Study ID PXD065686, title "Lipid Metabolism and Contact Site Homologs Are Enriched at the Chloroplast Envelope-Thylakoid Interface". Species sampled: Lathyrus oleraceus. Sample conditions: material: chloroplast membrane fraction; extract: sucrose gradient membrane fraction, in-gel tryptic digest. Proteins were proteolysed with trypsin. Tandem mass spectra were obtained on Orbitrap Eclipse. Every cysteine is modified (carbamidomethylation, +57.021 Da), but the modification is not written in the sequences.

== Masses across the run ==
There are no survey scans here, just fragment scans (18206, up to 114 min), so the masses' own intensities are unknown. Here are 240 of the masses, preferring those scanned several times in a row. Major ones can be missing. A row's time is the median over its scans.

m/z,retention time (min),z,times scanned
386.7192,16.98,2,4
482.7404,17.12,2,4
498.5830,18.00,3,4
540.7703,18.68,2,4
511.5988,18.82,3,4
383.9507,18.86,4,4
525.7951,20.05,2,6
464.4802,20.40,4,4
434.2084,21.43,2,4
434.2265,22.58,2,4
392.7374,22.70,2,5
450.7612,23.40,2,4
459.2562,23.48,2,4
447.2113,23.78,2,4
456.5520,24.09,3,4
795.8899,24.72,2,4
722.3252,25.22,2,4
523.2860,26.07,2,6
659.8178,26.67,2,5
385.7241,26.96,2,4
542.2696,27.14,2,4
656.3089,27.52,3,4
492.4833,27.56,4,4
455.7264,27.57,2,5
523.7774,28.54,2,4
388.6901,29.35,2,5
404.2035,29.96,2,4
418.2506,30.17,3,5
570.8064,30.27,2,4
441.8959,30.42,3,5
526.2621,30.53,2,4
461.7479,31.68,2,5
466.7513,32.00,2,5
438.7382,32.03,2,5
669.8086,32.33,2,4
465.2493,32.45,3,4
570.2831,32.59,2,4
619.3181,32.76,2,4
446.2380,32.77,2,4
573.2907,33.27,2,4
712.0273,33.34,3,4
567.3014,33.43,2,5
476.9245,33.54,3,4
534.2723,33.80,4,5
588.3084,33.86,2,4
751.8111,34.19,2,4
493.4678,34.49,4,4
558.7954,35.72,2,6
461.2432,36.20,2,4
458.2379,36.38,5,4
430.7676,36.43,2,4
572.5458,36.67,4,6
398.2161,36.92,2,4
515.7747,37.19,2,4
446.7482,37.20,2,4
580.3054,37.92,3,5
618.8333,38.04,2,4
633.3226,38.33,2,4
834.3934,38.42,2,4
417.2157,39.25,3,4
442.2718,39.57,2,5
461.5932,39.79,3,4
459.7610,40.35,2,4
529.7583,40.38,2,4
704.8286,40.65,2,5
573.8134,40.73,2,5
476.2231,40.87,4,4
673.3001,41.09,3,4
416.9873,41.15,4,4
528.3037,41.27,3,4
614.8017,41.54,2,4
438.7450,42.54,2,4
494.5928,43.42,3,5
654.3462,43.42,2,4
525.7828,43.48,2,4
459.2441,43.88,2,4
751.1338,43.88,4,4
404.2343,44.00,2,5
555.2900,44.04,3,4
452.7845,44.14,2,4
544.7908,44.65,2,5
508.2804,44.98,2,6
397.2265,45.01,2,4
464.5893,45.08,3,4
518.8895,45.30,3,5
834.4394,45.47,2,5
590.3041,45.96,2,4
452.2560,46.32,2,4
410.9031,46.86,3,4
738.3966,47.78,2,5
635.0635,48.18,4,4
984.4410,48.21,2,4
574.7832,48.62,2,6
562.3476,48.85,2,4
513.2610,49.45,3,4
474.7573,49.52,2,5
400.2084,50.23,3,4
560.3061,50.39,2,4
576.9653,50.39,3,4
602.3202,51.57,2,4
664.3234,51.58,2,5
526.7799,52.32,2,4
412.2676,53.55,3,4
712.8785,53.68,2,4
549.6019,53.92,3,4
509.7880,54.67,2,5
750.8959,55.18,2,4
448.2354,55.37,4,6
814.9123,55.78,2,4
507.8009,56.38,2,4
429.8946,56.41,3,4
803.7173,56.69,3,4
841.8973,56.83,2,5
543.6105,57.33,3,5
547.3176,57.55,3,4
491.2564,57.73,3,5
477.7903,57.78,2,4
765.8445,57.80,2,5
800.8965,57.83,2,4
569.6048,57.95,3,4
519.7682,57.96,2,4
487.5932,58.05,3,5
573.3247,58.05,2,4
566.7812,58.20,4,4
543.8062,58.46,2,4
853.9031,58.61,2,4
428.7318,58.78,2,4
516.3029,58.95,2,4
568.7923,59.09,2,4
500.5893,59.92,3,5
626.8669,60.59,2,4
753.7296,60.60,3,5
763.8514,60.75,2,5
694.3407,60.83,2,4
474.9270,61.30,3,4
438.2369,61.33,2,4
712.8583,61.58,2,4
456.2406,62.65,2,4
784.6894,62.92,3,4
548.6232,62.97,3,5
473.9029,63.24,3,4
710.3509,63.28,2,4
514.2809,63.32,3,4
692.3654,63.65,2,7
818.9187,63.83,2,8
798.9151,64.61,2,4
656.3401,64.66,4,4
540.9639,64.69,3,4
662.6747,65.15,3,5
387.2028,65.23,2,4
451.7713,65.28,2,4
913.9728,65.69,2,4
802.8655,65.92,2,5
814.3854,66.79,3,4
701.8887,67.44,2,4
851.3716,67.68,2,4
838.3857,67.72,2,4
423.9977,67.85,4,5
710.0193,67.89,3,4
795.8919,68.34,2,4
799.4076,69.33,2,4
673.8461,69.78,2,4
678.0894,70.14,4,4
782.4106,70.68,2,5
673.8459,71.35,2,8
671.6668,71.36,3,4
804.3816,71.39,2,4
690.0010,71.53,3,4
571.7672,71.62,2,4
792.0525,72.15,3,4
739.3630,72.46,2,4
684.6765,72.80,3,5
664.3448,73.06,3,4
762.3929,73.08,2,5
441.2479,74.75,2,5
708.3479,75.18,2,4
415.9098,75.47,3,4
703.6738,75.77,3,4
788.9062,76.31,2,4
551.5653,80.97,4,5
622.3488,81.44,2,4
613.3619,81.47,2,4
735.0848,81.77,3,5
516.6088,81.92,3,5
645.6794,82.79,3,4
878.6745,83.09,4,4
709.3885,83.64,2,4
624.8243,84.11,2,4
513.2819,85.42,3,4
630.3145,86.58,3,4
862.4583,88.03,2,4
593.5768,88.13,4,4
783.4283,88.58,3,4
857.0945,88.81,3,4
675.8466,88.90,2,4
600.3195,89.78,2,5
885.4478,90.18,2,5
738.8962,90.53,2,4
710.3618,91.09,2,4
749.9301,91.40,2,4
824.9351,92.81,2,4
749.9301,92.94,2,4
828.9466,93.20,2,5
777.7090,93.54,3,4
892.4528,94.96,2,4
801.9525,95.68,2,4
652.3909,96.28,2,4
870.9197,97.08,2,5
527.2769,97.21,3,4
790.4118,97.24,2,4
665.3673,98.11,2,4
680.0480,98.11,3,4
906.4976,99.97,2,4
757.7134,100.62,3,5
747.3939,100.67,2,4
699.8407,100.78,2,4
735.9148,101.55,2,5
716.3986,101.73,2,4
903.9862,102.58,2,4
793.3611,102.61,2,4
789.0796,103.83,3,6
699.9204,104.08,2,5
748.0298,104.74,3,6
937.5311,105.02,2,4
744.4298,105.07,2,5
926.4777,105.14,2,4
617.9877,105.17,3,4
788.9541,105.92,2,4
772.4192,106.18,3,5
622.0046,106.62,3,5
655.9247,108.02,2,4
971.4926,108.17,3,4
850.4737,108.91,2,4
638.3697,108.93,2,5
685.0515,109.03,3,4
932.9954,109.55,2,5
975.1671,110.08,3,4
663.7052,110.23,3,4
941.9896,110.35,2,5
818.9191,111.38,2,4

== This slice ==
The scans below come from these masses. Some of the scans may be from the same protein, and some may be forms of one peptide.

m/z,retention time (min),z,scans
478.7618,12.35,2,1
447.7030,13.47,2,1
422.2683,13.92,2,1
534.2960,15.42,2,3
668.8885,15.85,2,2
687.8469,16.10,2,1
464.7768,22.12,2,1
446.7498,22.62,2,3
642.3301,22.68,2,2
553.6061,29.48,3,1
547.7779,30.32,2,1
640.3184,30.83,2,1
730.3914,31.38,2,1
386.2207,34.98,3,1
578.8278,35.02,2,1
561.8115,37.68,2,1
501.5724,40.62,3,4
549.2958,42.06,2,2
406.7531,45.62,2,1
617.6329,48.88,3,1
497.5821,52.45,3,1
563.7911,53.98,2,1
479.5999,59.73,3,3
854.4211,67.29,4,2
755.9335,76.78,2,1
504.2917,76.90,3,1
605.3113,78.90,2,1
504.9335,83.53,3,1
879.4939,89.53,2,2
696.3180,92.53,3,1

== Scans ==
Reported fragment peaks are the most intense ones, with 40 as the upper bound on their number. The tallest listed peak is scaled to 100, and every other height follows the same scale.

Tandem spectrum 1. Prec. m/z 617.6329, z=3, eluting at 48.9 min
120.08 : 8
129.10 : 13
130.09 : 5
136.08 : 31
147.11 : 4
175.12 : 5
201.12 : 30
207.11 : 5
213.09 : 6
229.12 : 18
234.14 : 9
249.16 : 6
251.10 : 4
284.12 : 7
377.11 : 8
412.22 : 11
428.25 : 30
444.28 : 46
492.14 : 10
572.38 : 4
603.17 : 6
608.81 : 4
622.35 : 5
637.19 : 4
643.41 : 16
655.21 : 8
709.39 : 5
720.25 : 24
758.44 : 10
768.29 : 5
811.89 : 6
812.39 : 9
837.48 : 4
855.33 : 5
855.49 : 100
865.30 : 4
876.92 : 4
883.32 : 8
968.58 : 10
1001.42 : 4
Interpretation: VEDGGM(+15.99)DYIPDAKPLSK [high, 99%]
From: Proteasome subunit alpha type-3 (KIW84_011480, A0A9D5BF16)
Identified fragments:
147.11: y1 +K
234.14: y2 +S
444.28: y4 +PL
572.38: y5 +K
643.41: y6 +A
758.44: y7 +D
855.49: y8 +P
428.25: y8++
968.58: y9 +I
811.89: y15++
229.12: b2 +VE
720.25: b7
883.32: b8 +Y
129.10: y1-H2O
130.09: y1-NH3
837.48: y8-H2O
865.30: b8-H2O
201.12: a2
213.09: int(PD)
284.12: int(PDA)
377.11: int(DGGM(+15.99))
412.22: int(PDAK)
622.35: int(PDAKPL)
136.08: immonium Y
812.39: y15++ isotope

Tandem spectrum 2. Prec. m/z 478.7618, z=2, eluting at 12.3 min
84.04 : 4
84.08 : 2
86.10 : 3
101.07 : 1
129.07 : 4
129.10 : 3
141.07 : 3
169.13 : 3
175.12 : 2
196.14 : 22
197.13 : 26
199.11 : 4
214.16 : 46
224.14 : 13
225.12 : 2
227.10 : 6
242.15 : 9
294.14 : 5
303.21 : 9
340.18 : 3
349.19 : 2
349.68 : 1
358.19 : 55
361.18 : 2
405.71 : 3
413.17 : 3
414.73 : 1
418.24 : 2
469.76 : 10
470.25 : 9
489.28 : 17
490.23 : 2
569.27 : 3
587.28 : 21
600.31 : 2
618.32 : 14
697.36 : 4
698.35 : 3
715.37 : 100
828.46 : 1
Interpretation: QLPEADRK [high, 99%]
From: SLH domain-containing protein (KIW84_012805, A0A9D5BIE7)
Identified fragments:
303.21: y2 +RK
418.24: y3 +D
489.28: y4 +A
618.32: y5 +E
715.37: y6 +P
358.19: y6++
828.46: y7 +L
414.73: y7++
242.15: b2 +QL
405.71: b7++
129.10: y1-H2O
600.31: y5-H2O
697.36: y6-H2O
698.35: y6-NH3
349.19: y6-H2O++
349.68: y6-NH3++
224.14: b2-H2O
225.12: b2-NH3
101.07: a1
214.16: a2
469.76: precursor-H2O++
470.25: precursor-NH3++
199.11: int(PE-CO)
227.10: int(PE)
413.17: int(PEAD)
569.27: int(PEADR)
84.04: immonium E-H2O
84.08: immonium K-NH3
86.10: immonium L/I

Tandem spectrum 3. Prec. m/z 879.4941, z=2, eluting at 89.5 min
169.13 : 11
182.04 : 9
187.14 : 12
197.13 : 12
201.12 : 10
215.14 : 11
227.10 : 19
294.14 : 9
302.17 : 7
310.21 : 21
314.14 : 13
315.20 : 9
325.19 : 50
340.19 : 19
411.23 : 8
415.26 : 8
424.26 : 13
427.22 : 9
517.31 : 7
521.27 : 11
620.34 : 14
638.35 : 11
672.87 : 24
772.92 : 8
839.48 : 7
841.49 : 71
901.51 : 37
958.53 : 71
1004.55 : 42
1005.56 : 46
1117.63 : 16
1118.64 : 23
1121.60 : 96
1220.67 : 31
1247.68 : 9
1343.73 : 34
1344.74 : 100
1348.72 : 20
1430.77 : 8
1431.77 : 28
Interpretation: LTISPEIYPNLGTAIR [fairly high, 90%]
From: Mitochondrial adenine nucleotide transporter BTL1 (KIW84_076869, A0A9D5A422)
Identified fragments:
517.31: y5
841.49: y8 +PNL
1004.55: y9 +Y
1117.63: y10 +I
1343.73: y12 +PE
1430.77: y13 +S
215.14: b2 +LT
415.26: b4 +IS
197.13: b2-H2O
310.21: b3-H2O
187.14: a2
302.17: int(TIS)
314.14: int(SPE)
325.19: int(PNL)
340.19: int(PEI)
427.22: int(ISPE)
1005.56: y9 isotope

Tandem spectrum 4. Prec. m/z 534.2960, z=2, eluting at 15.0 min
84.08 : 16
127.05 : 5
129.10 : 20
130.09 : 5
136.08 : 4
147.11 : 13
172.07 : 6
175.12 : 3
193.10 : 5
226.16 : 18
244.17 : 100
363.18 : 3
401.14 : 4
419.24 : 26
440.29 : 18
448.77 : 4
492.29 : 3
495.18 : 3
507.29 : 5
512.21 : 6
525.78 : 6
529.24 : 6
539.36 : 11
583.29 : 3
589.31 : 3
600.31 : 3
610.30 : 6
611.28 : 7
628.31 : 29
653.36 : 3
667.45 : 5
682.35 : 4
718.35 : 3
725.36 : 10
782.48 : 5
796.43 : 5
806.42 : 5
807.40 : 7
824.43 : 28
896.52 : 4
Interpretation: GNNN(+0.98)KVPVPK [fairly high, 95%]; alternatively GNN(+0.98)NKVPVPK [very low, 5%]
The doubt is over which residue is modified.
From: Uncharacterized protein (KIW84_024496, A0A9D5B7S8)
Identified fragments (first sequence):
147.11: y1 +K
244.17: y2 +P
440.29: y4 +PV
539.36: y5 +V
667.45: y6 +K
782.48: y7 +N(+0.98)
896.52: y8 +N
448.77: y8++
172.07: b2 +GN
401.14: b4 +NN(+0.98)
529.24: b5 +K
628.31: b6 +V
725.36: b7 +P
363.18: b7++
824.43: b8 +V
129.10: y1-H2O
130.09: y1-NH3
226.16: y2-H2O
512.21: b5-NH3
610.30: b6-H2O
611.28: b6-NH3
806.42: b8-H2O
807.40: b8-NH3
600.31: a6
796.43: a8
525.78: precursor-NH3++
84.08: immonium K-NH3

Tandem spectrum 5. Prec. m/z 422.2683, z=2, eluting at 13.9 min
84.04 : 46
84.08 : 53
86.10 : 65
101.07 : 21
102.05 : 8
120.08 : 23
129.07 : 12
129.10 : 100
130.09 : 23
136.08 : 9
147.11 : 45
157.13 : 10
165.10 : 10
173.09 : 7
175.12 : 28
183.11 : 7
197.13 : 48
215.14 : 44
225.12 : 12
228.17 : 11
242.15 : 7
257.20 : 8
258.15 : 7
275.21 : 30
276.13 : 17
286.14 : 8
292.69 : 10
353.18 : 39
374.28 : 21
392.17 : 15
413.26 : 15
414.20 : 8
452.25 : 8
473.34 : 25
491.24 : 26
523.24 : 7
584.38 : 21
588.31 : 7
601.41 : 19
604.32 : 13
Interpretation: ELQVVKK [high, 99%]
From: Methionine aminopeptidase (KIW84_022871, A0A9D5B5R8)
Identified fragments:
147.11: y1 +K
275.21: y2 +K
374.28: y3 +V
473.34: y4 +V
601.41: y5 +Q
129.10: y1-H2O
130.09: y1-NH3
257.20: y2-H2O
584.38: y5-NH3
292.69: y5-NH3++
225.12: b2-H2O
353.18: b3-H2O
452.25: b4-H2O
102.05: a1
215.14: a2
413.26: precursor-H2O++
228.17: int(VK)
242.15: int(LQ)
84.04: immonium E-H2O
84.08: immonium K-NH3
86.10: immonium L/I
101.07: immonium Q

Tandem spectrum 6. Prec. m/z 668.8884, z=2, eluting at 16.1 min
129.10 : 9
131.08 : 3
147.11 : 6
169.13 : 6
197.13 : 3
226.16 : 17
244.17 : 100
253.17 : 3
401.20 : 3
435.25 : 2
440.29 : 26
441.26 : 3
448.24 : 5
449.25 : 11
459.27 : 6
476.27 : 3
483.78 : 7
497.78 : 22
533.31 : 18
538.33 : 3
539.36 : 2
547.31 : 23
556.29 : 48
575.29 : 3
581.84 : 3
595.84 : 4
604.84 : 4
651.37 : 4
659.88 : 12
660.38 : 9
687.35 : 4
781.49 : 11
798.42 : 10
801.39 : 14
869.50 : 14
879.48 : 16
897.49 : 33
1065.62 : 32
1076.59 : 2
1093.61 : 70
Compared with scan 4, the neutral mass is about 269.18 Da heavier. Recurring here: scan 4's y1, y2, y4 and y5. Shifted by that mass, divided by the ion's charge: scan 4's b2 to 441.26 (b4 here), b5 to 798.42 (b7 here), b6 to 897.49 (b8 here), b7++ to 497.78 (b9++ here), b8 to 1093.61 (b10 here).
Interpretation: LRGNN(+0.98)NKVPVPK [high, 99%]
From: Uncharacterized protein (KIW84_024496, A0A9D5B7S8)
Identified fragments:
147.11: y1 +K
244.17: y2 +P
440.29: y4 +PV
539.36: y5 +V
781.49: y7 +NK
441.26: b4
556.29: b5 +N(+0.98)
798.42: b7 +NK
897.49: b8 +V
449.25: b8++
497.78: b9++ +P
1093.61: b10 +V
547.31: b10++
595.84: b11++ +P
129.10: y1-H2O
226.16: y2-H2O
253.17: b2-NH3
879.48: b8-H2O
1076.59: b10-NH3
869.50: a8
1065.62: a10
659.88: precursor-H2O++
660.38: precursor-NH3++
169.13: int(VP-CO)
197.13: int(VP)

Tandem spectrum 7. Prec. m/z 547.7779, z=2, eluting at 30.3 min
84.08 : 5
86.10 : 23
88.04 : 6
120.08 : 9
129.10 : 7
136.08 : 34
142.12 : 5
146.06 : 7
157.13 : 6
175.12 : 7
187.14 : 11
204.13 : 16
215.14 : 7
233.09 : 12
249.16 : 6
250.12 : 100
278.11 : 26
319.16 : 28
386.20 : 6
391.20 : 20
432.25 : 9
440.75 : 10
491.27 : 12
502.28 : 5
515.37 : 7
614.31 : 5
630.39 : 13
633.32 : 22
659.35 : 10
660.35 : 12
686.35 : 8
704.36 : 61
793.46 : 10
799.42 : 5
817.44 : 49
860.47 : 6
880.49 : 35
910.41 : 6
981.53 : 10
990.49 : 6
Interpretation: NYIASNLN(+0.98)GK [high, 99%]
From: Sulfite reductase [ferredoxin], chloroplastic (SIR, Q75NZ0)
Identified fragments:
204.13: y2 +GK
319.16: y3 +N(+0.98)
432.25: y4 +L
633.32: y6 +SN
704.36: y7 +A
817.44: y8 +I
278.11: b2 +NY
391.20: b3 +I
129.10: y1-H2O
686.35: y7-H2O
799.42: y8-H2O
250.12: a2
386.20: int(IASN)
84.08: immonium K-NH3
86.10: immonium L/I
136.08: immonium Y

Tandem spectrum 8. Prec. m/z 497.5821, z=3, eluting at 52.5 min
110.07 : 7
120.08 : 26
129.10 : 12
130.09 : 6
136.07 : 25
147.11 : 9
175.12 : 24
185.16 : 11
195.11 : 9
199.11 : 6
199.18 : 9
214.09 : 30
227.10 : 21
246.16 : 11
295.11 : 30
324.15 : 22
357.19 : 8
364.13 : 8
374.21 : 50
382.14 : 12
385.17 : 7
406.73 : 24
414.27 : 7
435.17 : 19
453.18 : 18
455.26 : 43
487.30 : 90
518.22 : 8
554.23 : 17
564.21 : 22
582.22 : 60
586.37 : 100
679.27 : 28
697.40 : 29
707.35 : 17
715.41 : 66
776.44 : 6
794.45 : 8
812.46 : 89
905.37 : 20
Interpretation: FM(+15.99)SAEPPEVIQAR [high, 99%]
From: Sulfite reductase [ferredoxin], chloroplastic (SIR, Q75NZ0)
Identified fragments:
175.12: y1 +R
246.16: y2 +A
374.21: y3 +Q
487.30: y4 +I
586.37: y5 +V
715.41: y6 +E
812.46: y7 +P
406.73: y7++
455.26: y8++ +P
295.11: b2 +FM(+15.99)
382.14: b3 +S
453.18: b4 +A
582.22: b5 +E
679.27: b6 +P
905.37: b8 +PE
357.19: y3-NH3
697.40: y6-H2O
794.45: y7-H2O
364.13: b3-H2O
435.17: b4-H2O
518.22: b5-CH4SO
564.21: b5-H2O
554.23: a5
195.11: int(PP)
199.11: int(EP-CO)
227.10: int(EP)
324.15: int(EPP)
385.17: int(SAEP)
120.08: immonium F

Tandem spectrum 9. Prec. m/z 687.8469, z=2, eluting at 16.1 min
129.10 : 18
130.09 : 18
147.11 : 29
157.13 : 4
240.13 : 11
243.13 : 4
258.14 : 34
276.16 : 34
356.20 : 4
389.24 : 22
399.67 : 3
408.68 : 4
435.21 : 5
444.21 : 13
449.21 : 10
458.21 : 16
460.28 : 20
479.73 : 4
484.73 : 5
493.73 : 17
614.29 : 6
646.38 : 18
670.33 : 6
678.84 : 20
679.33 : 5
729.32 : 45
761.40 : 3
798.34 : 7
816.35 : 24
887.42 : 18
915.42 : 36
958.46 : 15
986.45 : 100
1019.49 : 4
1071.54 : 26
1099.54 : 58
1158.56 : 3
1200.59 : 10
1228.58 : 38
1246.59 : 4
Interpretation: AQREEDSVALEK [high, 99%]
From: SLH domain-containing protein (KIW84_012805, A0A9D5BIE7)
Identified fragments:
147.11: y1 +K
276.16: y2 +E
389.24: y3 +L
460.28: y4 +A
646.38: y6 +SV
761.40: y7 +D
1019.49: y9 +EE
356.20: b3 +AQR
614.29: b5 +EE
729.32: b6 +D
816.35: b7 +S
408.68: b7++
915.42: b8 +V
458.21: b8++
986.45: b9 +A
493.73: b9++
1099.54: b10 +L
1228.58: b11 +E
129.10: y1-H2O
130.09: y1-NH3
258.14: y2-H2O
1158.56: y10-NH3
798.34: b7-H2O
399.67: b7-H2O++
449.21: b8-H2O++
484.73: b9-H2O++
887.42: a8
958.46: a9
1071.54: a10
1200.59: a11
678.84: precursor-H2O++
679.33: precursor-NH3++
243.13: int(LE)

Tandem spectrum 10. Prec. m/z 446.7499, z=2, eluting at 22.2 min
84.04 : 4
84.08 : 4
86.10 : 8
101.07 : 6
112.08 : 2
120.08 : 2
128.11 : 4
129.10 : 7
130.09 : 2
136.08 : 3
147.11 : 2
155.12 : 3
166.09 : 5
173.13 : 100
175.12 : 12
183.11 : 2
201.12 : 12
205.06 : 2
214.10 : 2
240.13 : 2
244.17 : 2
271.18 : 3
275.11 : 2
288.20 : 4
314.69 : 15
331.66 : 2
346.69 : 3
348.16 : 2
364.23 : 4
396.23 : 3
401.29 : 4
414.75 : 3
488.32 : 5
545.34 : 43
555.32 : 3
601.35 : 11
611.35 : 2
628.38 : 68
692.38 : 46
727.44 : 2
Interpretation: TVM(+15.99)GSIIR [high, 99%]
From: Sulfite reductase [ferredoxin], chloroplastic (SIR, Q75NZ0)
Identified fragments:
175.12: y1 +R
288.20: y2 +I
401.29: y3 +I
488.32: y4 +S
545.34: y5 +G
692.38: y6 +M(+15.99)
346.69: y6++
396.23: y7++ +V
201.12: b2 +TV
348.16: b3 +M(+15.99)
271.18: y2-NH3
628.38: y6-CH4SO
314.69: y6-CH4SO++
727.44: y7-CH4SO
364.23: y7-CH4SO++
183.11: b2-H2O
173.13: a2
414.75: precursor-CH4SO++
205.06: int(M(+15.99)G)
86.10: immonium L/I

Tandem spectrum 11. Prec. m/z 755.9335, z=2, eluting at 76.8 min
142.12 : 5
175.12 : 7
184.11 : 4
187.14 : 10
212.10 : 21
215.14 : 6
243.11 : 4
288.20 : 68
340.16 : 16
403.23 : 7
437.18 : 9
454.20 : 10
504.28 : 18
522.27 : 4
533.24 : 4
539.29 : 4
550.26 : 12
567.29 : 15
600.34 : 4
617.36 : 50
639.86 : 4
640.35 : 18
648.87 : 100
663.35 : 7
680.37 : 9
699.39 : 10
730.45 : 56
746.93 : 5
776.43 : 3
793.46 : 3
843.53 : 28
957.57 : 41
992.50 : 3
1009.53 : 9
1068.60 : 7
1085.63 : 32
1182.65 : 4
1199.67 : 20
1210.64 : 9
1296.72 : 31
Interpretation: LTPNQNLILTDIR [medium, 70%]; alternatively LTPNQNIILTDIR [very low, 30%]
Mass alone cannot separate the I and L versions.
From: Sulfite reductase [ferredoxin], chloroplastic (SIR, Q75NZ0)
Identified fragments (first sequence):
175.12: y1 +R
288.20: y2 +I
403.23: y3 +D
504.28: y4 +T
617.36: y5 +L
730.45: y6 +I
843.53: y7 +L
957.57: y8 +N
1085.63: y9 +Q
1199.67: y10 +N
600.34: y10++
1296.72: y11 +P
648.87: y11++
699.39: y12++ +T
215.14: b2 +LT
1068.60: y9-NH3
1182.65: y10-NH3
639.86: y11-H2O++
640.35: y11-NH3++
187.14: a2
746.93: precursor-H2O++
184.11: int(PN-CO)
212.10: int(PN)
243.11: int(NQ)
340.16: int(PNQ)
454.20: int(PNQN)
567.29: int(PNQNL)
680.37: int(PNQNLI)

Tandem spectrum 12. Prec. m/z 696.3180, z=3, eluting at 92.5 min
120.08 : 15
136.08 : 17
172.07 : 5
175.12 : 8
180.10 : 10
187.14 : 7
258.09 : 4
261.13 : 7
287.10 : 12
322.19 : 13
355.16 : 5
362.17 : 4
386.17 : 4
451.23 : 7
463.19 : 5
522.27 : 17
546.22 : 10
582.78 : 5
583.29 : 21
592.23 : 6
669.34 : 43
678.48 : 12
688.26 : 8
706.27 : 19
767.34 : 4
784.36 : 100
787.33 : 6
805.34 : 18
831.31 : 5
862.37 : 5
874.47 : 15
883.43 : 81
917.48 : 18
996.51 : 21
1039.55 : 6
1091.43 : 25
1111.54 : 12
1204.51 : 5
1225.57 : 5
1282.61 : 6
Interpretation: IM(+15.99)SDEGGVGNDLVDFAEFR [high, 99%]
From: Proteasome subunit alpha type-3 (KIW84_011480, A0A9D5BF16)
Identified fragments:
175.12: y1 +R
322.19: y2 +F
451.23: y3 +E
522.27: y4 +A
669.34: y5 +F
784.36: y6 +D
883.43: y7 +V
996.51: y8 +L
1111.54: y9 +D
1225.57: y10 +N
1282.61: y11 +G
261.13: b2 +IM(+15.99)
463.19: b4 +SD
592.23: b5 +E
706.27: b7 +GG
805.34: b8 +V
862.37: b9 +G
1091.43: b11 +ND
1204.51: b12 +L
767.34: y6-NH3
688.26: b7-H2O
787.33: b8-H2O
172.07: int(GN)
287.10: int(GND)
362.17: int(VDF)
386.17: int(VGND)
120.08: immonium F

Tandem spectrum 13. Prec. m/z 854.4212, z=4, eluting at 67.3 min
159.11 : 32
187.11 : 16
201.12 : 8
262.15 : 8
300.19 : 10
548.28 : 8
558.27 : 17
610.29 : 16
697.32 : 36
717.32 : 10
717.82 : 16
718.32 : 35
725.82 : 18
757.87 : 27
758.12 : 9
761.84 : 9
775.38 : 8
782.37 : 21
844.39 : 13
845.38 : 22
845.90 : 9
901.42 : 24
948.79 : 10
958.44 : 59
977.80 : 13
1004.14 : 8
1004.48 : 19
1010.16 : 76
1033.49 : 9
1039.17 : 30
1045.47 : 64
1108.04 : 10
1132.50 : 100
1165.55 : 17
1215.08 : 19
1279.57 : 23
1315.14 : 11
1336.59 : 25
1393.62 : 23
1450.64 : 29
Interpretation: SVLSPSTNSLVDDQVRNENNEVNKDISESPK [fairly high, 90%]
From: SLH domain-containing protein (KIW84_012805, A0A9D5BIE7)
Identified fragments:
775.38: y7
1108.04: y19++
1165.55: y20++ +D
1215.08: y21++ +V
1315.14: y23++ +SL
948.79: y25+++ +TN
977.80: y26+++ +S
1010.16: y27+++ +P
1039.17: y28+++ +S
187.11: b2 +SV
300.19: b3 +L
159.11: a2
Further peaks fit a co-eluting peptide: GSLGGGFSSGGFSGGSFSR, 2+, precursor 854.39. Ions: y2 262.15, y6 610.29, y7 697.32, y8 844.39, y9 901.42, y10 958.44, y11 1045.47, y12 1132.50, y13 1279.57, y14 1336.59, y15 1393.62, y16 1450.64

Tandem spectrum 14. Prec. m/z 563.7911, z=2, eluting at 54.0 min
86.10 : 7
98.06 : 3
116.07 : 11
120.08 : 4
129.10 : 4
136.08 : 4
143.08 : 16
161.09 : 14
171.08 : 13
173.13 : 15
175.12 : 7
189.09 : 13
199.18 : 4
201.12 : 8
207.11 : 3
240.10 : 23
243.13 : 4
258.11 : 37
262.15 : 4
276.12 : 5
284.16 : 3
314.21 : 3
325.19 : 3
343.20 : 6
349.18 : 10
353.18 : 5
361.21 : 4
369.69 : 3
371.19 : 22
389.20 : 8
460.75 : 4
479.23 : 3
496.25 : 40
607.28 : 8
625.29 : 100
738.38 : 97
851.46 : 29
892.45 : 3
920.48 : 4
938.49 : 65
Interpretation: STSLIEFSSR [high, 99%]
From: Protein THYLAKOID FORMATION1 (KIW84_075194, A0A9D5A1L5)
Identified fragments:
175.12: y1 +R
262.15: y2 +S
349.18: y3 +S
496.25: y4 +F
625.29: y5 +E
738.38: y6 +I
369.69: y6++
851.46: y7 +L
938.49: y8 +S
189.09: b2 +ST
276.12: b3 +S
389.20: b4 +L
479.23: y4-NH3
607.28: y5-H2O
920.48: y8-H2O
460.75: y8-H2O++
171.08: b2-H2O
258.11: b3-H2O
371.19: b4-H2O
161.09: a2
361.21: a4
173.13: int(SL-CO)
201.12: int(SL)
243.13: int(IE)
314.21: int(SLI)
86.10: immonium L/I
120.08: immonium F

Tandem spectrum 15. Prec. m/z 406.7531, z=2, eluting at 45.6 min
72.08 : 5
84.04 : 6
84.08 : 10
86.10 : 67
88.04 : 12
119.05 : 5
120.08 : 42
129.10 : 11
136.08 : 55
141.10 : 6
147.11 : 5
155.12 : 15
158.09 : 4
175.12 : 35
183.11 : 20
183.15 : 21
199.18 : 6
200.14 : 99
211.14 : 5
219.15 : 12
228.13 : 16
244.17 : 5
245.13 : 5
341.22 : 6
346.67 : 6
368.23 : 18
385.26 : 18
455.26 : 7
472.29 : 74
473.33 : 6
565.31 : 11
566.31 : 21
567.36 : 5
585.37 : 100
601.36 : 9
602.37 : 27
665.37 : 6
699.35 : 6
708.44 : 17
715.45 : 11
Interpretation: NLISPLR [fairly high, 95%]
From: Uncharacterized protein (KIW84_024496, A0A9D5B7S8)
Identified fragments:
175.12: y1 +R
385.26: y3 +PL
472.29: y4 +S
585.37: y5 +I
228.13: b2 +NL
341.22: b3 +I
158.09: y1-NH3
368.23: y3-NH3
455.26: y4-NH3
567.36: y5-H2O
200.14: a2
183.15: int(PL-CO)
211.14: int(PL)
86.10: immonium L/I

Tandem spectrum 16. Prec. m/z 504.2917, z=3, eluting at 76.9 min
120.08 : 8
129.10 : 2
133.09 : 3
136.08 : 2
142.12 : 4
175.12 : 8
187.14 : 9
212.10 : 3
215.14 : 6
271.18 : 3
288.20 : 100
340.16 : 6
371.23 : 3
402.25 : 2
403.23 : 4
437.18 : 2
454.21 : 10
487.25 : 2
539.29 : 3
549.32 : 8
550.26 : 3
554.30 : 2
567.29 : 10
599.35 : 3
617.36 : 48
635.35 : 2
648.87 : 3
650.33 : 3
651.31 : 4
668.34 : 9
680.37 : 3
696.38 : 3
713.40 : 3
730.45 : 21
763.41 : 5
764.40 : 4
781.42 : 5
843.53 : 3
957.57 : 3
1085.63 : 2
Interpretation: LTPNQNLILTDIR [medium, 70%]; alternatively LTPNQNIILTDIR [very low, 30%]
Mass alone cannot separate the I and L versions.
From: Sulfite reductase [ferredoxin], chloroplastic (SIR, Q75NZ0)
Identified fragments (first sequence):
175.12: y1 +R
288.20: y2 +I
403.23: y3 +D
617.36: y5 +LT
730.45: y6 +I
843.53: y7 +L
957.57: y8 +N
1085.63: y9 +Q
648.87: y11++ +PN
215.14: b2 +LT
554.30: b5 +PNQ
668.34: b6 +N
781.42: b7 +L
271.18: y2-NH3
487.25: y4-NH3
599.35: y5-H2O
650.33: b6-H2O
651.31: b6-NH3
763.41: b7-H2O
764.40: b7-NH3
187.14: a2
212.10: int(PN)
340.16: int(PNQ)
454.21: int(PNQN)
567.29: int(PNQNL)
680.37: int(PNQNLI)

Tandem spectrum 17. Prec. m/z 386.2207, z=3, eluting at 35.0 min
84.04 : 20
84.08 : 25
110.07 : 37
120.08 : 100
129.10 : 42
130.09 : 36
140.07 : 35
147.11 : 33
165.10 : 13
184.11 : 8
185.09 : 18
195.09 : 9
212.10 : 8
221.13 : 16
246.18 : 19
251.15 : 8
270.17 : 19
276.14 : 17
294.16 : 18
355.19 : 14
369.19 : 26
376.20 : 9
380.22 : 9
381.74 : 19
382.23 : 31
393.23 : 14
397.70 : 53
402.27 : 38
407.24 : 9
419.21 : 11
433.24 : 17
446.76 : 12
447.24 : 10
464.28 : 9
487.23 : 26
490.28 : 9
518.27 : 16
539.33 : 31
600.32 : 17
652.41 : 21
Interpretation: QTFQLHGVVK [high, 99%]
From: Sulfite reductase [ferredoxin], chloroplastic (SIR, Q75NZ0)
Identified fragments:
147.11: y1 +K
246.18: y2 +V
402.27: y4 +GV
539.33: y5 +H
270.17: y5++
652.41: y6 +L
464.28: y8++ +FQ
129.10: y1-H2O
130.09: y1-NH3
382.23: y7-NH3++
212.10: b2-H2O
487.23: b4-H2O
600.32: b5-H2O
369.19: b6-H2O++
397.70: b7-H2O++
447.24: b8-H2O++
380.22: precursor-H2O+++
195.09: int(HG)
251.15: int(LH)
276.14: int(FQ)
294.16: int(HGV)
393.23: int(HGVV)
407.24: int(LHGV)
84.04: immonium Q-NH3
84.08: immonium K-NH3
110.07: immonium H
120.08: immonium F

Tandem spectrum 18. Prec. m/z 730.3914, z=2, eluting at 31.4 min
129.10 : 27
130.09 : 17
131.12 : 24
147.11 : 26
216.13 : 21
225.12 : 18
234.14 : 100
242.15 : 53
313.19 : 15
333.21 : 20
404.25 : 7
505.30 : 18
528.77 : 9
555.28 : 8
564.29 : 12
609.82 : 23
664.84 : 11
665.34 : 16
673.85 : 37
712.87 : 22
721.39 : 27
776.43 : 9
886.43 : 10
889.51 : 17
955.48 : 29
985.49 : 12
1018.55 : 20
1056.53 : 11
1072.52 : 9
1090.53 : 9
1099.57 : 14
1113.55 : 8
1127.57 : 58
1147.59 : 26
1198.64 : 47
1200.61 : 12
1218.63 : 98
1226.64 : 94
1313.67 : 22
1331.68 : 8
Interpretation: LQAEELRDTAVSK [high, 99%]
From: SLH domain-containing protein (KIW84_012805, A0A9D5BIE7)
Identified fragments:
147.11: y1 +K
234.14: y2 +S
333.21: y3 +V
404.25: y4 +A
505.30: y5 +T
776.43: y7 +RD
889.51: y8 +L
1018.55: y9 +E
1147.59: y10 +E
1218.63: y11 +A
609.82: y11++
673.85: y12++ +Q
242.15: b2 +LQ
313.19: b3 +A
955.48: b8
1056.53: b9 +T
528.77: b9++
1127.57: b10 +A
564.29: b10++
1226.64: b11 +V
1313.67: b12 +S
129.10: y1-H2O
130.09: y1-NH3
216.13: y2-H2O
1200.61: y11-H2O
664.84: y12-H2O++
665.34: y12-NH3++
225.12: b2-NH3
555.28: b10-H2O++
1099.57: a10
1198.64: a11
721.39: precursor-H2O++

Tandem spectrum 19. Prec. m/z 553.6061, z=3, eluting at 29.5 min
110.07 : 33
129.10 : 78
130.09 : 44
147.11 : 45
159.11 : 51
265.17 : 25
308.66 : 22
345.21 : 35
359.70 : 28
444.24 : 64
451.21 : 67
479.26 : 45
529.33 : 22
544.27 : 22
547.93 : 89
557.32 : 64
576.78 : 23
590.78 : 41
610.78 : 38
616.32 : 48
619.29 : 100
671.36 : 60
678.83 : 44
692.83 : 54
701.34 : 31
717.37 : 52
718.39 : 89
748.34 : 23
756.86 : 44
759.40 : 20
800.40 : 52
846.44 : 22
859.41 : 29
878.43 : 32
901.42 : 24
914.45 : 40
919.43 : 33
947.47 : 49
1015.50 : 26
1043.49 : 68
Interpretation: RTWLNENEHGFQK [high, 99%]
From: Uncharacterized protein (KIW84_024496, A0A9D5B7S8)
Identified fragments:
147.11: y1 +K
479.26: y4 +GFQ
616.32: y5 +H
308.66: y5++
859.41: y7 +NE
701.34: y11++
444.24: b3 +RTW
557.32: b4 +L
671.36: b5 +N
800.40: b6 +E
914.45: b7 +N
1043.49: b8 +E
590.78: b9++ +H
619.29: b10++ +G
692.83: b11++ +F
756.86: b12++ +Q
129.10: y1-H2O
130.09: y1-NH3
610.78: b10-NH3++
748.34: b12-NH3++
529.33: a4
1015.50: a8
547.93: precursor-NH3+++
110.07: immonium H

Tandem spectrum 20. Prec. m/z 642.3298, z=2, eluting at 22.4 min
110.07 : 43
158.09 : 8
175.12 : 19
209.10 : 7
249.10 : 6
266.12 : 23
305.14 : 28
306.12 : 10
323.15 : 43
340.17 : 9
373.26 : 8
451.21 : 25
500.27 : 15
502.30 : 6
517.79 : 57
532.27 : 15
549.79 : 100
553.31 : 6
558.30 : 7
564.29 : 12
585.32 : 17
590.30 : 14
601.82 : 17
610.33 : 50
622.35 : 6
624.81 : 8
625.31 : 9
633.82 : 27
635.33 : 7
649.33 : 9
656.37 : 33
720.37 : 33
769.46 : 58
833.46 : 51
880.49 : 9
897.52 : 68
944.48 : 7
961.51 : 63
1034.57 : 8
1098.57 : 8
Interpretation: NAHQLAM(+15.99)EVVR [high, 99%]
From: Sulfite reductase [ferredoxin], chloroplastic (SIR, Q75NZ0)
Identified fragments:
175.12: y1 +R
373.26: y3 +VV
502.30: y4 +E
649.33: y5 +M(+15.99)
720.37: y6 +A
833.46: y7 +L
961.51: y8 +Q
1098.57: y9 +H
549.79: y9++
323.15: b3 +NAH
451.21: b4 +Q
564.29: b5 +L
635.33: b6 +A
656.37: y6-CH4SO
769.46: y7-CH4SO
897.52: y8-CH4SO
944.48: y8-NH3
1034.57: y9-CH4SO
517.79: y9-CH4SO++
305.14: b3-H2O
306.12: b3-NH3
158.09: a2
610.33: precursor-CH4SO++
633.82: precursor-NH3++
209.10: int(AH)
266.12: int(HQ)
110.07: immonium H

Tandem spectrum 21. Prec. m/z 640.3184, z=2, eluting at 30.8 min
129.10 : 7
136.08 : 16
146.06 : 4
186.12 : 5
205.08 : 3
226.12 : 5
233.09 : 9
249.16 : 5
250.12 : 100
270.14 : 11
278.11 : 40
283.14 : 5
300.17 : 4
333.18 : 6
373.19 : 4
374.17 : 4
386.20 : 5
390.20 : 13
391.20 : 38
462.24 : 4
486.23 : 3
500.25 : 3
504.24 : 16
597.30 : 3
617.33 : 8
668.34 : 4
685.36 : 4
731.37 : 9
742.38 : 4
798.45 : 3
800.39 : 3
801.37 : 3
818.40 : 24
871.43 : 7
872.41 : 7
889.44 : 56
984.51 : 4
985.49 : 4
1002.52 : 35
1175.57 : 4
Compared with scan 7, this peptide measures about 185.08 Da heavier. The peaks in common include scan 7's b2 and b3. Moved by the same mass: that scan's y3 to 504.24 (y5 here), y4 to 617.33 (y6 here), y6 to 818.40 (y8 here), y7 to 889.44 (y9 here), y8 to 1002.52 (y10 here).
Interpretation: NYIASNLNGKGE [high, 99%]
From: Sulfite reductase [ferredoxin], chloroplastic (SIR, Q75NZ0)
Identified fragments:
205.08: y2 +GE
333.18: y3 +K
390.20: y4 +G
504.24: y5 +N
617.33: y6 +L
731.37: y7 +N
818.40: y8 +S
889.44: y9 +A
1002.52: y10 +I
278.11: b2 +NY
391.20: b3 +I
462.24: b4 +A
486.23: y5-H2O
800.39: y8-H2O
801.37: y8-NH3
871.43: y9-H2O
984.51: y10-H2O
985.49: y10-NH3
373.19: b3-H2O
374.17: b3-NH3
250.12: a2
186.12: int(GK)
300.17: int(NGK)
386.20: int(IASN)
136.08: immonium Y

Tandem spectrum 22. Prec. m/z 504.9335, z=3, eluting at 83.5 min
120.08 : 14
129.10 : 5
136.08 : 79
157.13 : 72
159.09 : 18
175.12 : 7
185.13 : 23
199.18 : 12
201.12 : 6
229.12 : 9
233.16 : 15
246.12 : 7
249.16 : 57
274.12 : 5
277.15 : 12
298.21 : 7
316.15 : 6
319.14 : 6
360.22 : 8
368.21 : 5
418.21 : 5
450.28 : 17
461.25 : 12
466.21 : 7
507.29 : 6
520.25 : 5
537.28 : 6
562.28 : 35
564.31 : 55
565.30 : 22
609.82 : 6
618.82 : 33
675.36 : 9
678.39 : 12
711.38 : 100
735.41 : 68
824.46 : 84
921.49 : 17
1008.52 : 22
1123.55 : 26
Interpretation: YLIDSWGIDKFR [high, 99%]
From: Sulfite reductase [ferredoxin], chloroplastic (SIR, Q75NZ0)
Identified fragments:
175.12: y1 +R
450.28: y3 +KF
565.30: y4 +D
735.41: y6 +GI
368.21: y6++
921.49: y7 +W
461.25: y7++
1008.52: y8 +S
1123.55: y9 +D
562.28: y9++
618.82: y10++ +I
675.36: y11++ +L
277.15: b2 +YL
609.82: y10-H2O++
249.16: a2
201.12: int(ID-CO)
229.12: int(ID)
246.12: int(SW-CO)
274.12: int(SW)
316.15: int(IDS)
120.08: immonium F
136.08: immonium Y
159.09: immonium W

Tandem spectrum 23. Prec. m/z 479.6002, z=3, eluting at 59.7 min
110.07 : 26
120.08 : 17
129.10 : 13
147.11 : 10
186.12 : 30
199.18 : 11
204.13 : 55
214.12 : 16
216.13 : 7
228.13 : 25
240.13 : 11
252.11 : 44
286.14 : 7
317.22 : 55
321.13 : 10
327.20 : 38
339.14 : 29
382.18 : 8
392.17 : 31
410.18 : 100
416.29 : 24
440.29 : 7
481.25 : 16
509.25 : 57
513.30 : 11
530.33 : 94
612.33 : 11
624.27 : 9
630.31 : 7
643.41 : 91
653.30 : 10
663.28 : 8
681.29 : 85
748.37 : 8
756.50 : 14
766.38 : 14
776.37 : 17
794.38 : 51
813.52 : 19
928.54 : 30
Interpretation: unidentified

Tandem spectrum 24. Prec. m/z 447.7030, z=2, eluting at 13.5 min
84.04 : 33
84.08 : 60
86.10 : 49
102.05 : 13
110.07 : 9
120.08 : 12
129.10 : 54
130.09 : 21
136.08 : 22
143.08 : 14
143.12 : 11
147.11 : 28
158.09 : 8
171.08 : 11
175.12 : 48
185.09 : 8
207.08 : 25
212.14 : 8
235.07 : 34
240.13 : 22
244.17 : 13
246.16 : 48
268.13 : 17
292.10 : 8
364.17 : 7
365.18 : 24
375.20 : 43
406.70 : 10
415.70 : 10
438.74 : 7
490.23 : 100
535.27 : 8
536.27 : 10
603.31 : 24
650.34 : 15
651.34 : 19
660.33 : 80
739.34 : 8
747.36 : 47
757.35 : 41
Interpretation: M(+15.99)SGLDEAR [high, 99%]
From: Methionine aminopeptidase (KIW84_022871, A0A9D5B5R8)
Identified fragments:
175.12: y1 +R
246.16: y2 +A
375.20: y3 +E
490.23: y4 +D
603.31: y5 +L
660.33: y6 +G
747.36: y7 +S
235.07: b2 +M(+15.99)S
292.10: b3 +G
158.09: y1-NH3
365.18: y7-H2O++
171.08: b2-CH4SO
207.08: a2
415.70: precursor-CH4SO++
84.04: immonium E-H2O
86.10: immonium L/I
102.05: immonium E

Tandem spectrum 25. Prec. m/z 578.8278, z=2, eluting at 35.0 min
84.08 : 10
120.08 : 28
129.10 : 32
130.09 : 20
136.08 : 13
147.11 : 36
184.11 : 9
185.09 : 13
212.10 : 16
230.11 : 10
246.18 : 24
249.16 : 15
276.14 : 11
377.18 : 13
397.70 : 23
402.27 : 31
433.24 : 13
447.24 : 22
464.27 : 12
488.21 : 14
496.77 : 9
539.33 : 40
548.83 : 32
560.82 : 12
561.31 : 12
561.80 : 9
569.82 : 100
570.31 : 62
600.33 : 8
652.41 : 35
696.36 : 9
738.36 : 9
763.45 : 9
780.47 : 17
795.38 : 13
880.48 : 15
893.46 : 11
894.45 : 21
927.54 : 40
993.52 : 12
Same neutral mass as scan 17, in a different charge state and at about the same time. Recurring here: scan 17's y1, y2, y4, y5, y6 and y8++.
Interpretation: QTFQLHGVVK [high, 99%]
From: Sulfite reductase [ferredoxin], chloroplastic (SIR, Q75NZ0)
Identified fragments:
147.11: y1 +K
246.18: y2 +V
402.27: y4 +GV
539.33: y5 +H
652.41: y6 +L
780.47: y7 +Q
927.54: y8 +F
464.27: y8++
230.11: b2 +QT
377.18: b3 +F
129.10: y1-H2O
130.09: y1-NH3
763.45: y7-NH3
212.10: b2-H2O
488.21: b4-NH3
738.36: b6-NH3
795.38: b7-NH3
397.70: b7-H2O++
893.46: b8-H2O
894.45: b8-NH3
447.24: b8-H2O++
993.52: b9-NH3
496.77: b9-H2O++
569.82: precursor-H2O++
570.31: precursor-NH3++
276.14: int(FQ)
84.08: immonium K-NH3
120.08: immonium F

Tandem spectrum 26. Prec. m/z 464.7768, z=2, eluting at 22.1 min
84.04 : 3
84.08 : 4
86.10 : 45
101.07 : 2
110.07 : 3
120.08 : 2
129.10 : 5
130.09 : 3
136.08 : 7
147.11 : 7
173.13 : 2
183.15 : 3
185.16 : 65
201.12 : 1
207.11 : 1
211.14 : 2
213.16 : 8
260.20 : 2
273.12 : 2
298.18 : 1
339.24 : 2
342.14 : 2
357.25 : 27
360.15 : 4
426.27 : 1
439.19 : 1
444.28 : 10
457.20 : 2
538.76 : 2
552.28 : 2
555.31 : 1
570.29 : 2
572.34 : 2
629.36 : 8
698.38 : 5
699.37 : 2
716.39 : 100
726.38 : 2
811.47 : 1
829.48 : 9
Interpretation: VISGQSPLK [high, 99%]
From: Plastoglobulin-1, chloroplastic (PG1, Q9ZP40)
Identified fragments:
147.11: y1 +K
260.20: y2 +L
357.25: y3 +P
444.28: y4 +S
572.34: y5 +Q
629.36: y6 +G
716.39: y7 +S
829.48: y8 +I
213.16: b2 +VI
129.10: y1-H2O
130.09: y1-NH3
339.24: y3-H2O
426.27: y4-H2O
555.31: y5-NH3
698.38: y7-H2O
699.37: y7-NH3
811.47: y8-H2O
185.16: a2
173.13: int(IS-CO)
183.15: int(PL-CO)
201.12: int(IS)
211.14: int(PL)
273.12: int(SGQ)
298.18: int(SPL)
360.15: int(SGQS)
84.04: immonium Q-NH3
84.08: immonium K-NH3
86.10: immonium L/I
101.07: immonium Q

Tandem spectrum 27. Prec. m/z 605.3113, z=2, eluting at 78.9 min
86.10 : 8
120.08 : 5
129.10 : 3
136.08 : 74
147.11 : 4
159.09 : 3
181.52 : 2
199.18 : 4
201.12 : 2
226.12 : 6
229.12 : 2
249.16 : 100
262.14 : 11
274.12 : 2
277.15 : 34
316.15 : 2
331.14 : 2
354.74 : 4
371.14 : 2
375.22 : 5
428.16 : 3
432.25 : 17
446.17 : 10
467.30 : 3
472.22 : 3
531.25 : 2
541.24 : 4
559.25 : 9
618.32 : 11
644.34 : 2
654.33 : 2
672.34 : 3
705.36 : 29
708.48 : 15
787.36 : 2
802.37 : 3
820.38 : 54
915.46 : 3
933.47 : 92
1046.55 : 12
Compared with scan 22, the neutral mass is about 303.17 Da lighter. Recurring here: scan 22's b2. Shifted by that mass: that scan's y3 to 147.11 (y1 here), y4 to 262.14 (y2 here), y6 to 432.25 (y4 here), y7 to 618.32 (y5 here), y8 to 705.36 (y6 here).
Interpretation: YLIDSWGIDK [high, 99%]
From: Sulfite reductase [ferredoxin], chloroplastic (SIR, Q75NZ0)
Identified fragments:
147.11: y1 +K
262.14: y2 +D
375.22: y3 +I
432.25: y4 +G
618.32: y5 +W
705.36: y6 +S
820.38: y7 +D
933.47: y8 +I
1046.55: y9 +L
277.15: b2 +YL
129.10: y1-H2O
802.37: y7-H2O
915.46: y8-H2O
249.16: a2
201.12: int(ID-CO)
229.12: int(ID)
274.12: int(SW)
316.15: int(IDS)
331.14: int(SWG)
446.17: int(DSWG)
472.22: int(WGID)
86.10: immonium L/I
136.08: immonium Y
159.09: immonium W

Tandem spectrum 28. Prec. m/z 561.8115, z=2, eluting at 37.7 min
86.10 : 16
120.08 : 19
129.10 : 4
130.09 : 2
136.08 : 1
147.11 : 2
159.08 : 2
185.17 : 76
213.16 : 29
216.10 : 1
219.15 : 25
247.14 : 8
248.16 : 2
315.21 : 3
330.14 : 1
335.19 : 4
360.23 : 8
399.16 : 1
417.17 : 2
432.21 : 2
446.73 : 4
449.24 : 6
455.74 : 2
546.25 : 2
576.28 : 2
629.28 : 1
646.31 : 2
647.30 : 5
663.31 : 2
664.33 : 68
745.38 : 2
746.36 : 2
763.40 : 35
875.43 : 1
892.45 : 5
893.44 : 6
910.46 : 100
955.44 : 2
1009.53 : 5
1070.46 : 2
Interpretation: LVFVTNNSTK [high, 99%]
From: phosphoglycolate phosphatase (KIW84_033377, A0A9D5B3P2)
Identified fragments:
147.11: y1 +K
248.16: y2 +T
335.19: y3 +S
449.24: y4 +N
664.33: y6 +TN
763.40: y7 +V
910.46: y8 +F
455.74: y8++
1009.53: y9 +V
213.16: b2 +LV
360.23: b3 +F
129.10: y1-H2O
130.09: y1-NH3
432.21: y4-NH3
546.25: y5-NH3
646.31: y6-H2O
647.30: y6-NH3
745.38: y7-H2O
746.36: y7-NH3
892.45: y8-H2O
893.44: y8-NH3
446.73: y8-H2O++
185.17: a2
216.10: int(TN)
219.15: int(VF-CO)
247.14: int(VF)
330.14: int(TNN)
417.17: int(TNNS)
86.10: immonium L/I
120.08: immonium F

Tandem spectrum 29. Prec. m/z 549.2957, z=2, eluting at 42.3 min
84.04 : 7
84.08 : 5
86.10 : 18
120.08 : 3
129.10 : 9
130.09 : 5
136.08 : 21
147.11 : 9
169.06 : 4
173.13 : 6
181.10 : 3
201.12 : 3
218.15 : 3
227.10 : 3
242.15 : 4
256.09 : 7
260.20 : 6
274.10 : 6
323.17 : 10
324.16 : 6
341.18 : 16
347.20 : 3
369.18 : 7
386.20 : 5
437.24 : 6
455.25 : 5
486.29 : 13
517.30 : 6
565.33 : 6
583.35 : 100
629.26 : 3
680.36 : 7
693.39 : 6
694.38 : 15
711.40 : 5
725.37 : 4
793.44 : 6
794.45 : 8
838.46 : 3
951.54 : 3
Interpretation: EGSLQPPEIK [high, 99%]
From: Plastoglobulin-1, chloroplastic (PG1, Q9ZP40)
Identified fragments:
147.11: y1 +K
260.20: y2 +I
486.29: y4 +PE
583.35: y5 +P
711.40: y6 +Q
274.10: b3 +EGS
129.10: y1-H2O
130.09: y1-NH3
565.33: y5-H2O
693.39: y6-H2O
694.38: y6-NH3
347.20: y6-H2O++
169.06: b2-H2O
256.09: b3-H2O
369.18: b4-H2O
173.13: int(SL-CO)
201.12: int(SL)
227.10: int(PE)
242.15: int(LQ)
323.17: int(QPP)
324.16: int(PPE)
386.20: int(GSLQ)
437.24: int(PPEI)
84.04: immonium E-H2O
84.08: immonium K-NH3
86.10: immonium L/I

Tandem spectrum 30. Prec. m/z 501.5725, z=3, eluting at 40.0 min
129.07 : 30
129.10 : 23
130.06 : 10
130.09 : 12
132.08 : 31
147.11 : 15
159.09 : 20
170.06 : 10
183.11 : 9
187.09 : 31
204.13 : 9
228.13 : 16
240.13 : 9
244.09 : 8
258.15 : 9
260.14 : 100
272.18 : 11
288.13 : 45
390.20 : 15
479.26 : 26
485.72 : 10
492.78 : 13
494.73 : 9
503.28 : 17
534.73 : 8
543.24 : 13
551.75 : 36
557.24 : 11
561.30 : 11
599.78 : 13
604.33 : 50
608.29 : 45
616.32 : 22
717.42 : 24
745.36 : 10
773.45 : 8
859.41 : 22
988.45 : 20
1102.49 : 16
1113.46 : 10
Relative to scan 19, the neutral mass is about 156.10 Da lighter. The peaks in common include that scan's y1, y4, y5 and y7. Moved by the same mass: scan 19's b3 to 288.13 (b2 here).
Interpretation: TWLNENEHGFQK [high, 99%]
From: Uncharacterized protein (KIW84_024496, A0A9D5B7S8)
Identified fragments:
147.11: y1 +K
479.26: y4 +GFQ
240.13: y4++
616.32: y5 +H
745.36: y6 +E
859.41: y7 +N
988.45: y8 +E
494.73: y8++
1102.49: y9 +N
551.75: y9++
608.29: y10++ +L
288.13: b2 +TW
129.10: y1-H2O
130.09: y1-NH3
258.15: y2-NH3
485.72: y8-H2O++
543.24: y9-NH3++
599.78: y10-NH3++
260.14: a2
228.13: int(LN)
244.09: int(NE)
159.09: immonium W

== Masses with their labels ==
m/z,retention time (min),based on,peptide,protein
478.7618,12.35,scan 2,QLPEADRK,SLH domain-containing protein (A0A9D5BIE7)
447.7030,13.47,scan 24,M(+15.99)SGLDEAR,Methionine aminopeptidase (A0A9D5B5R8)
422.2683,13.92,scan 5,ELQVVKK,Methionine aminopeptidase (A0A9D5B5R8)
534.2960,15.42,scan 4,GNNN(+0.98)KVPVPK (site uncertain),Uncharacterized protein (A0A9D5B7S8)
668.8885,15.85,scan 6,LRGNN(+0.98)NKVPVPK,Uncharacterized protein (A0A9D5B7S8)
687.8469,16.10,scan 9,AQREEDSVALEK,SLH domain-containing protein (A0A9D5BIE7)
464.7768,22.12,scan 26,VISGQSPLK,PG1
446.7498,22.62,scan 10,TVM(+15.99)GSIIR,SIR
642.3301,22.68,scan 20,NAHQLAM(+15.99)EVVR,SIR
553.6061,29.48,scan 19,RTWLNENEHGFQK,Uncharacterized protein (A0A9D5B7S8)
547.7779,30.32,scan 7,NYIASNLN(+0.98)GK,SIR
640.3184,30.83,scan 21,NYIASNLNGKGE,SIR
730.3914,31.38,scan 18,LQAEELRDTAVSK,SLH domain-containing protein (A0A9D5BIE7)
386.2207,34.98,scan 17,QTFQLHGVVK,SIR
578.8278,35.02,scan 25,QTFQLHGVVK,SIR
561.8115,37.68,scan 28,LVFVTNNSTK,phosphoglycolate phosphatase (A0A9D5B3P2)
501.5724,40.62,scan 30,TWLNENEHGFQK,Uncharacterized protein (A0A9D5B7S8)
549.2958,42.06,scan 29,EGSLQPPEIK,PG1
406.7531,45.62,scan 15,NLISPLR,Uncharacterized protein (A0A9D5B7S8)
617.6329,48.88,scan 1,VEDGGM(+15.99)DYIPDAKPLSK,Proteasome subunit alpha type-3 (A0A9D5BF16)
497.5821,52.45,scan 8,FM(+15.99)SAEPPEVIQAR,SIR
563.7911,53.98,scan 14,STSLIEFSSR,Protein THYLAKOID FORMATION1 (A0A9D5A1L5)
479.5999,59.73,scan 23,not assigned,-
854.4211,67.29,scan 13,SVLSPSTNSLVDDQVRNENNEVNKDISESPK,SLH domain-containing protein (A0A9D5BIE7)
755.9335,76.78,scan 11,LTPNQNLILTDIR (I or L uncertain),SIR
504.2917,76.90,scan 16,LTPNQNLILTDIR (I or L uncertain),SIR
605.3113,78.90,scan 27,YLIDSWGIDK,SIR
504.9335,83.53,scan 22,YLIDSWGIDKFR,SIR
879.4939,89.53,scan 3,LTISPEIYPNLGTAIR,Mitochondrial adenine nucleotide transporter BTL1 (A0A9D5A422)
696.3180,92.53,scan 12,IM(+15.99)SDEGGVGNDLVDFAEFR,Proteasome subunit alpha type-3 (A0A9D5BF16)

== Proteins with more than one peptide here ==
- Scans 1 and 12: 2 peptides of Proteasome subunit alpha type-3 (KIW84_011480, A0A9D5BF16). These scans cover residues 102-120 and 269-285 of its 305 residues.
- Scans 2, 9, 13 and 18: 4 peptides of SLH domain-containing protein (KIW84_012805, A0A9D5BIE7). These scans cover residues 397-427, 591-598, 731-742 and 924-936 of its 983 residues.
- Scans 4, 6, 15, 19 and 30: 5 peptides of Uncharacterized protein (KIW84_024496, A0A9D5B7S8). These scans cover residues 49-55, 95-107 and 152-163 of its 172 residues.
- Scans 5 and 24: 2 peptides of Methionine aminopeptidase (KIW84_022871, A0A9D5B5R8). These scans cover residues 59-66 and 73-79 of its 355 residues.
- Scans 7, 8, 10, 11, 16, 17, 20, 21, 22, 25 and 27: 9 peptides of Sulfite reductase [ferredoxin], chloroplastic (SIR, Q75NZ0). These scans cover residues 160-169, 174-181, 240-252, 372-383, 451-463 and 663-685 of its 685 residues.
- Scans 26 and 29: 2 peptides of Plastoglobulin-1, chloroplastic (PG1, Q9ZP40). These scans cover residues 260-269 and 307-315 of its 358 residues.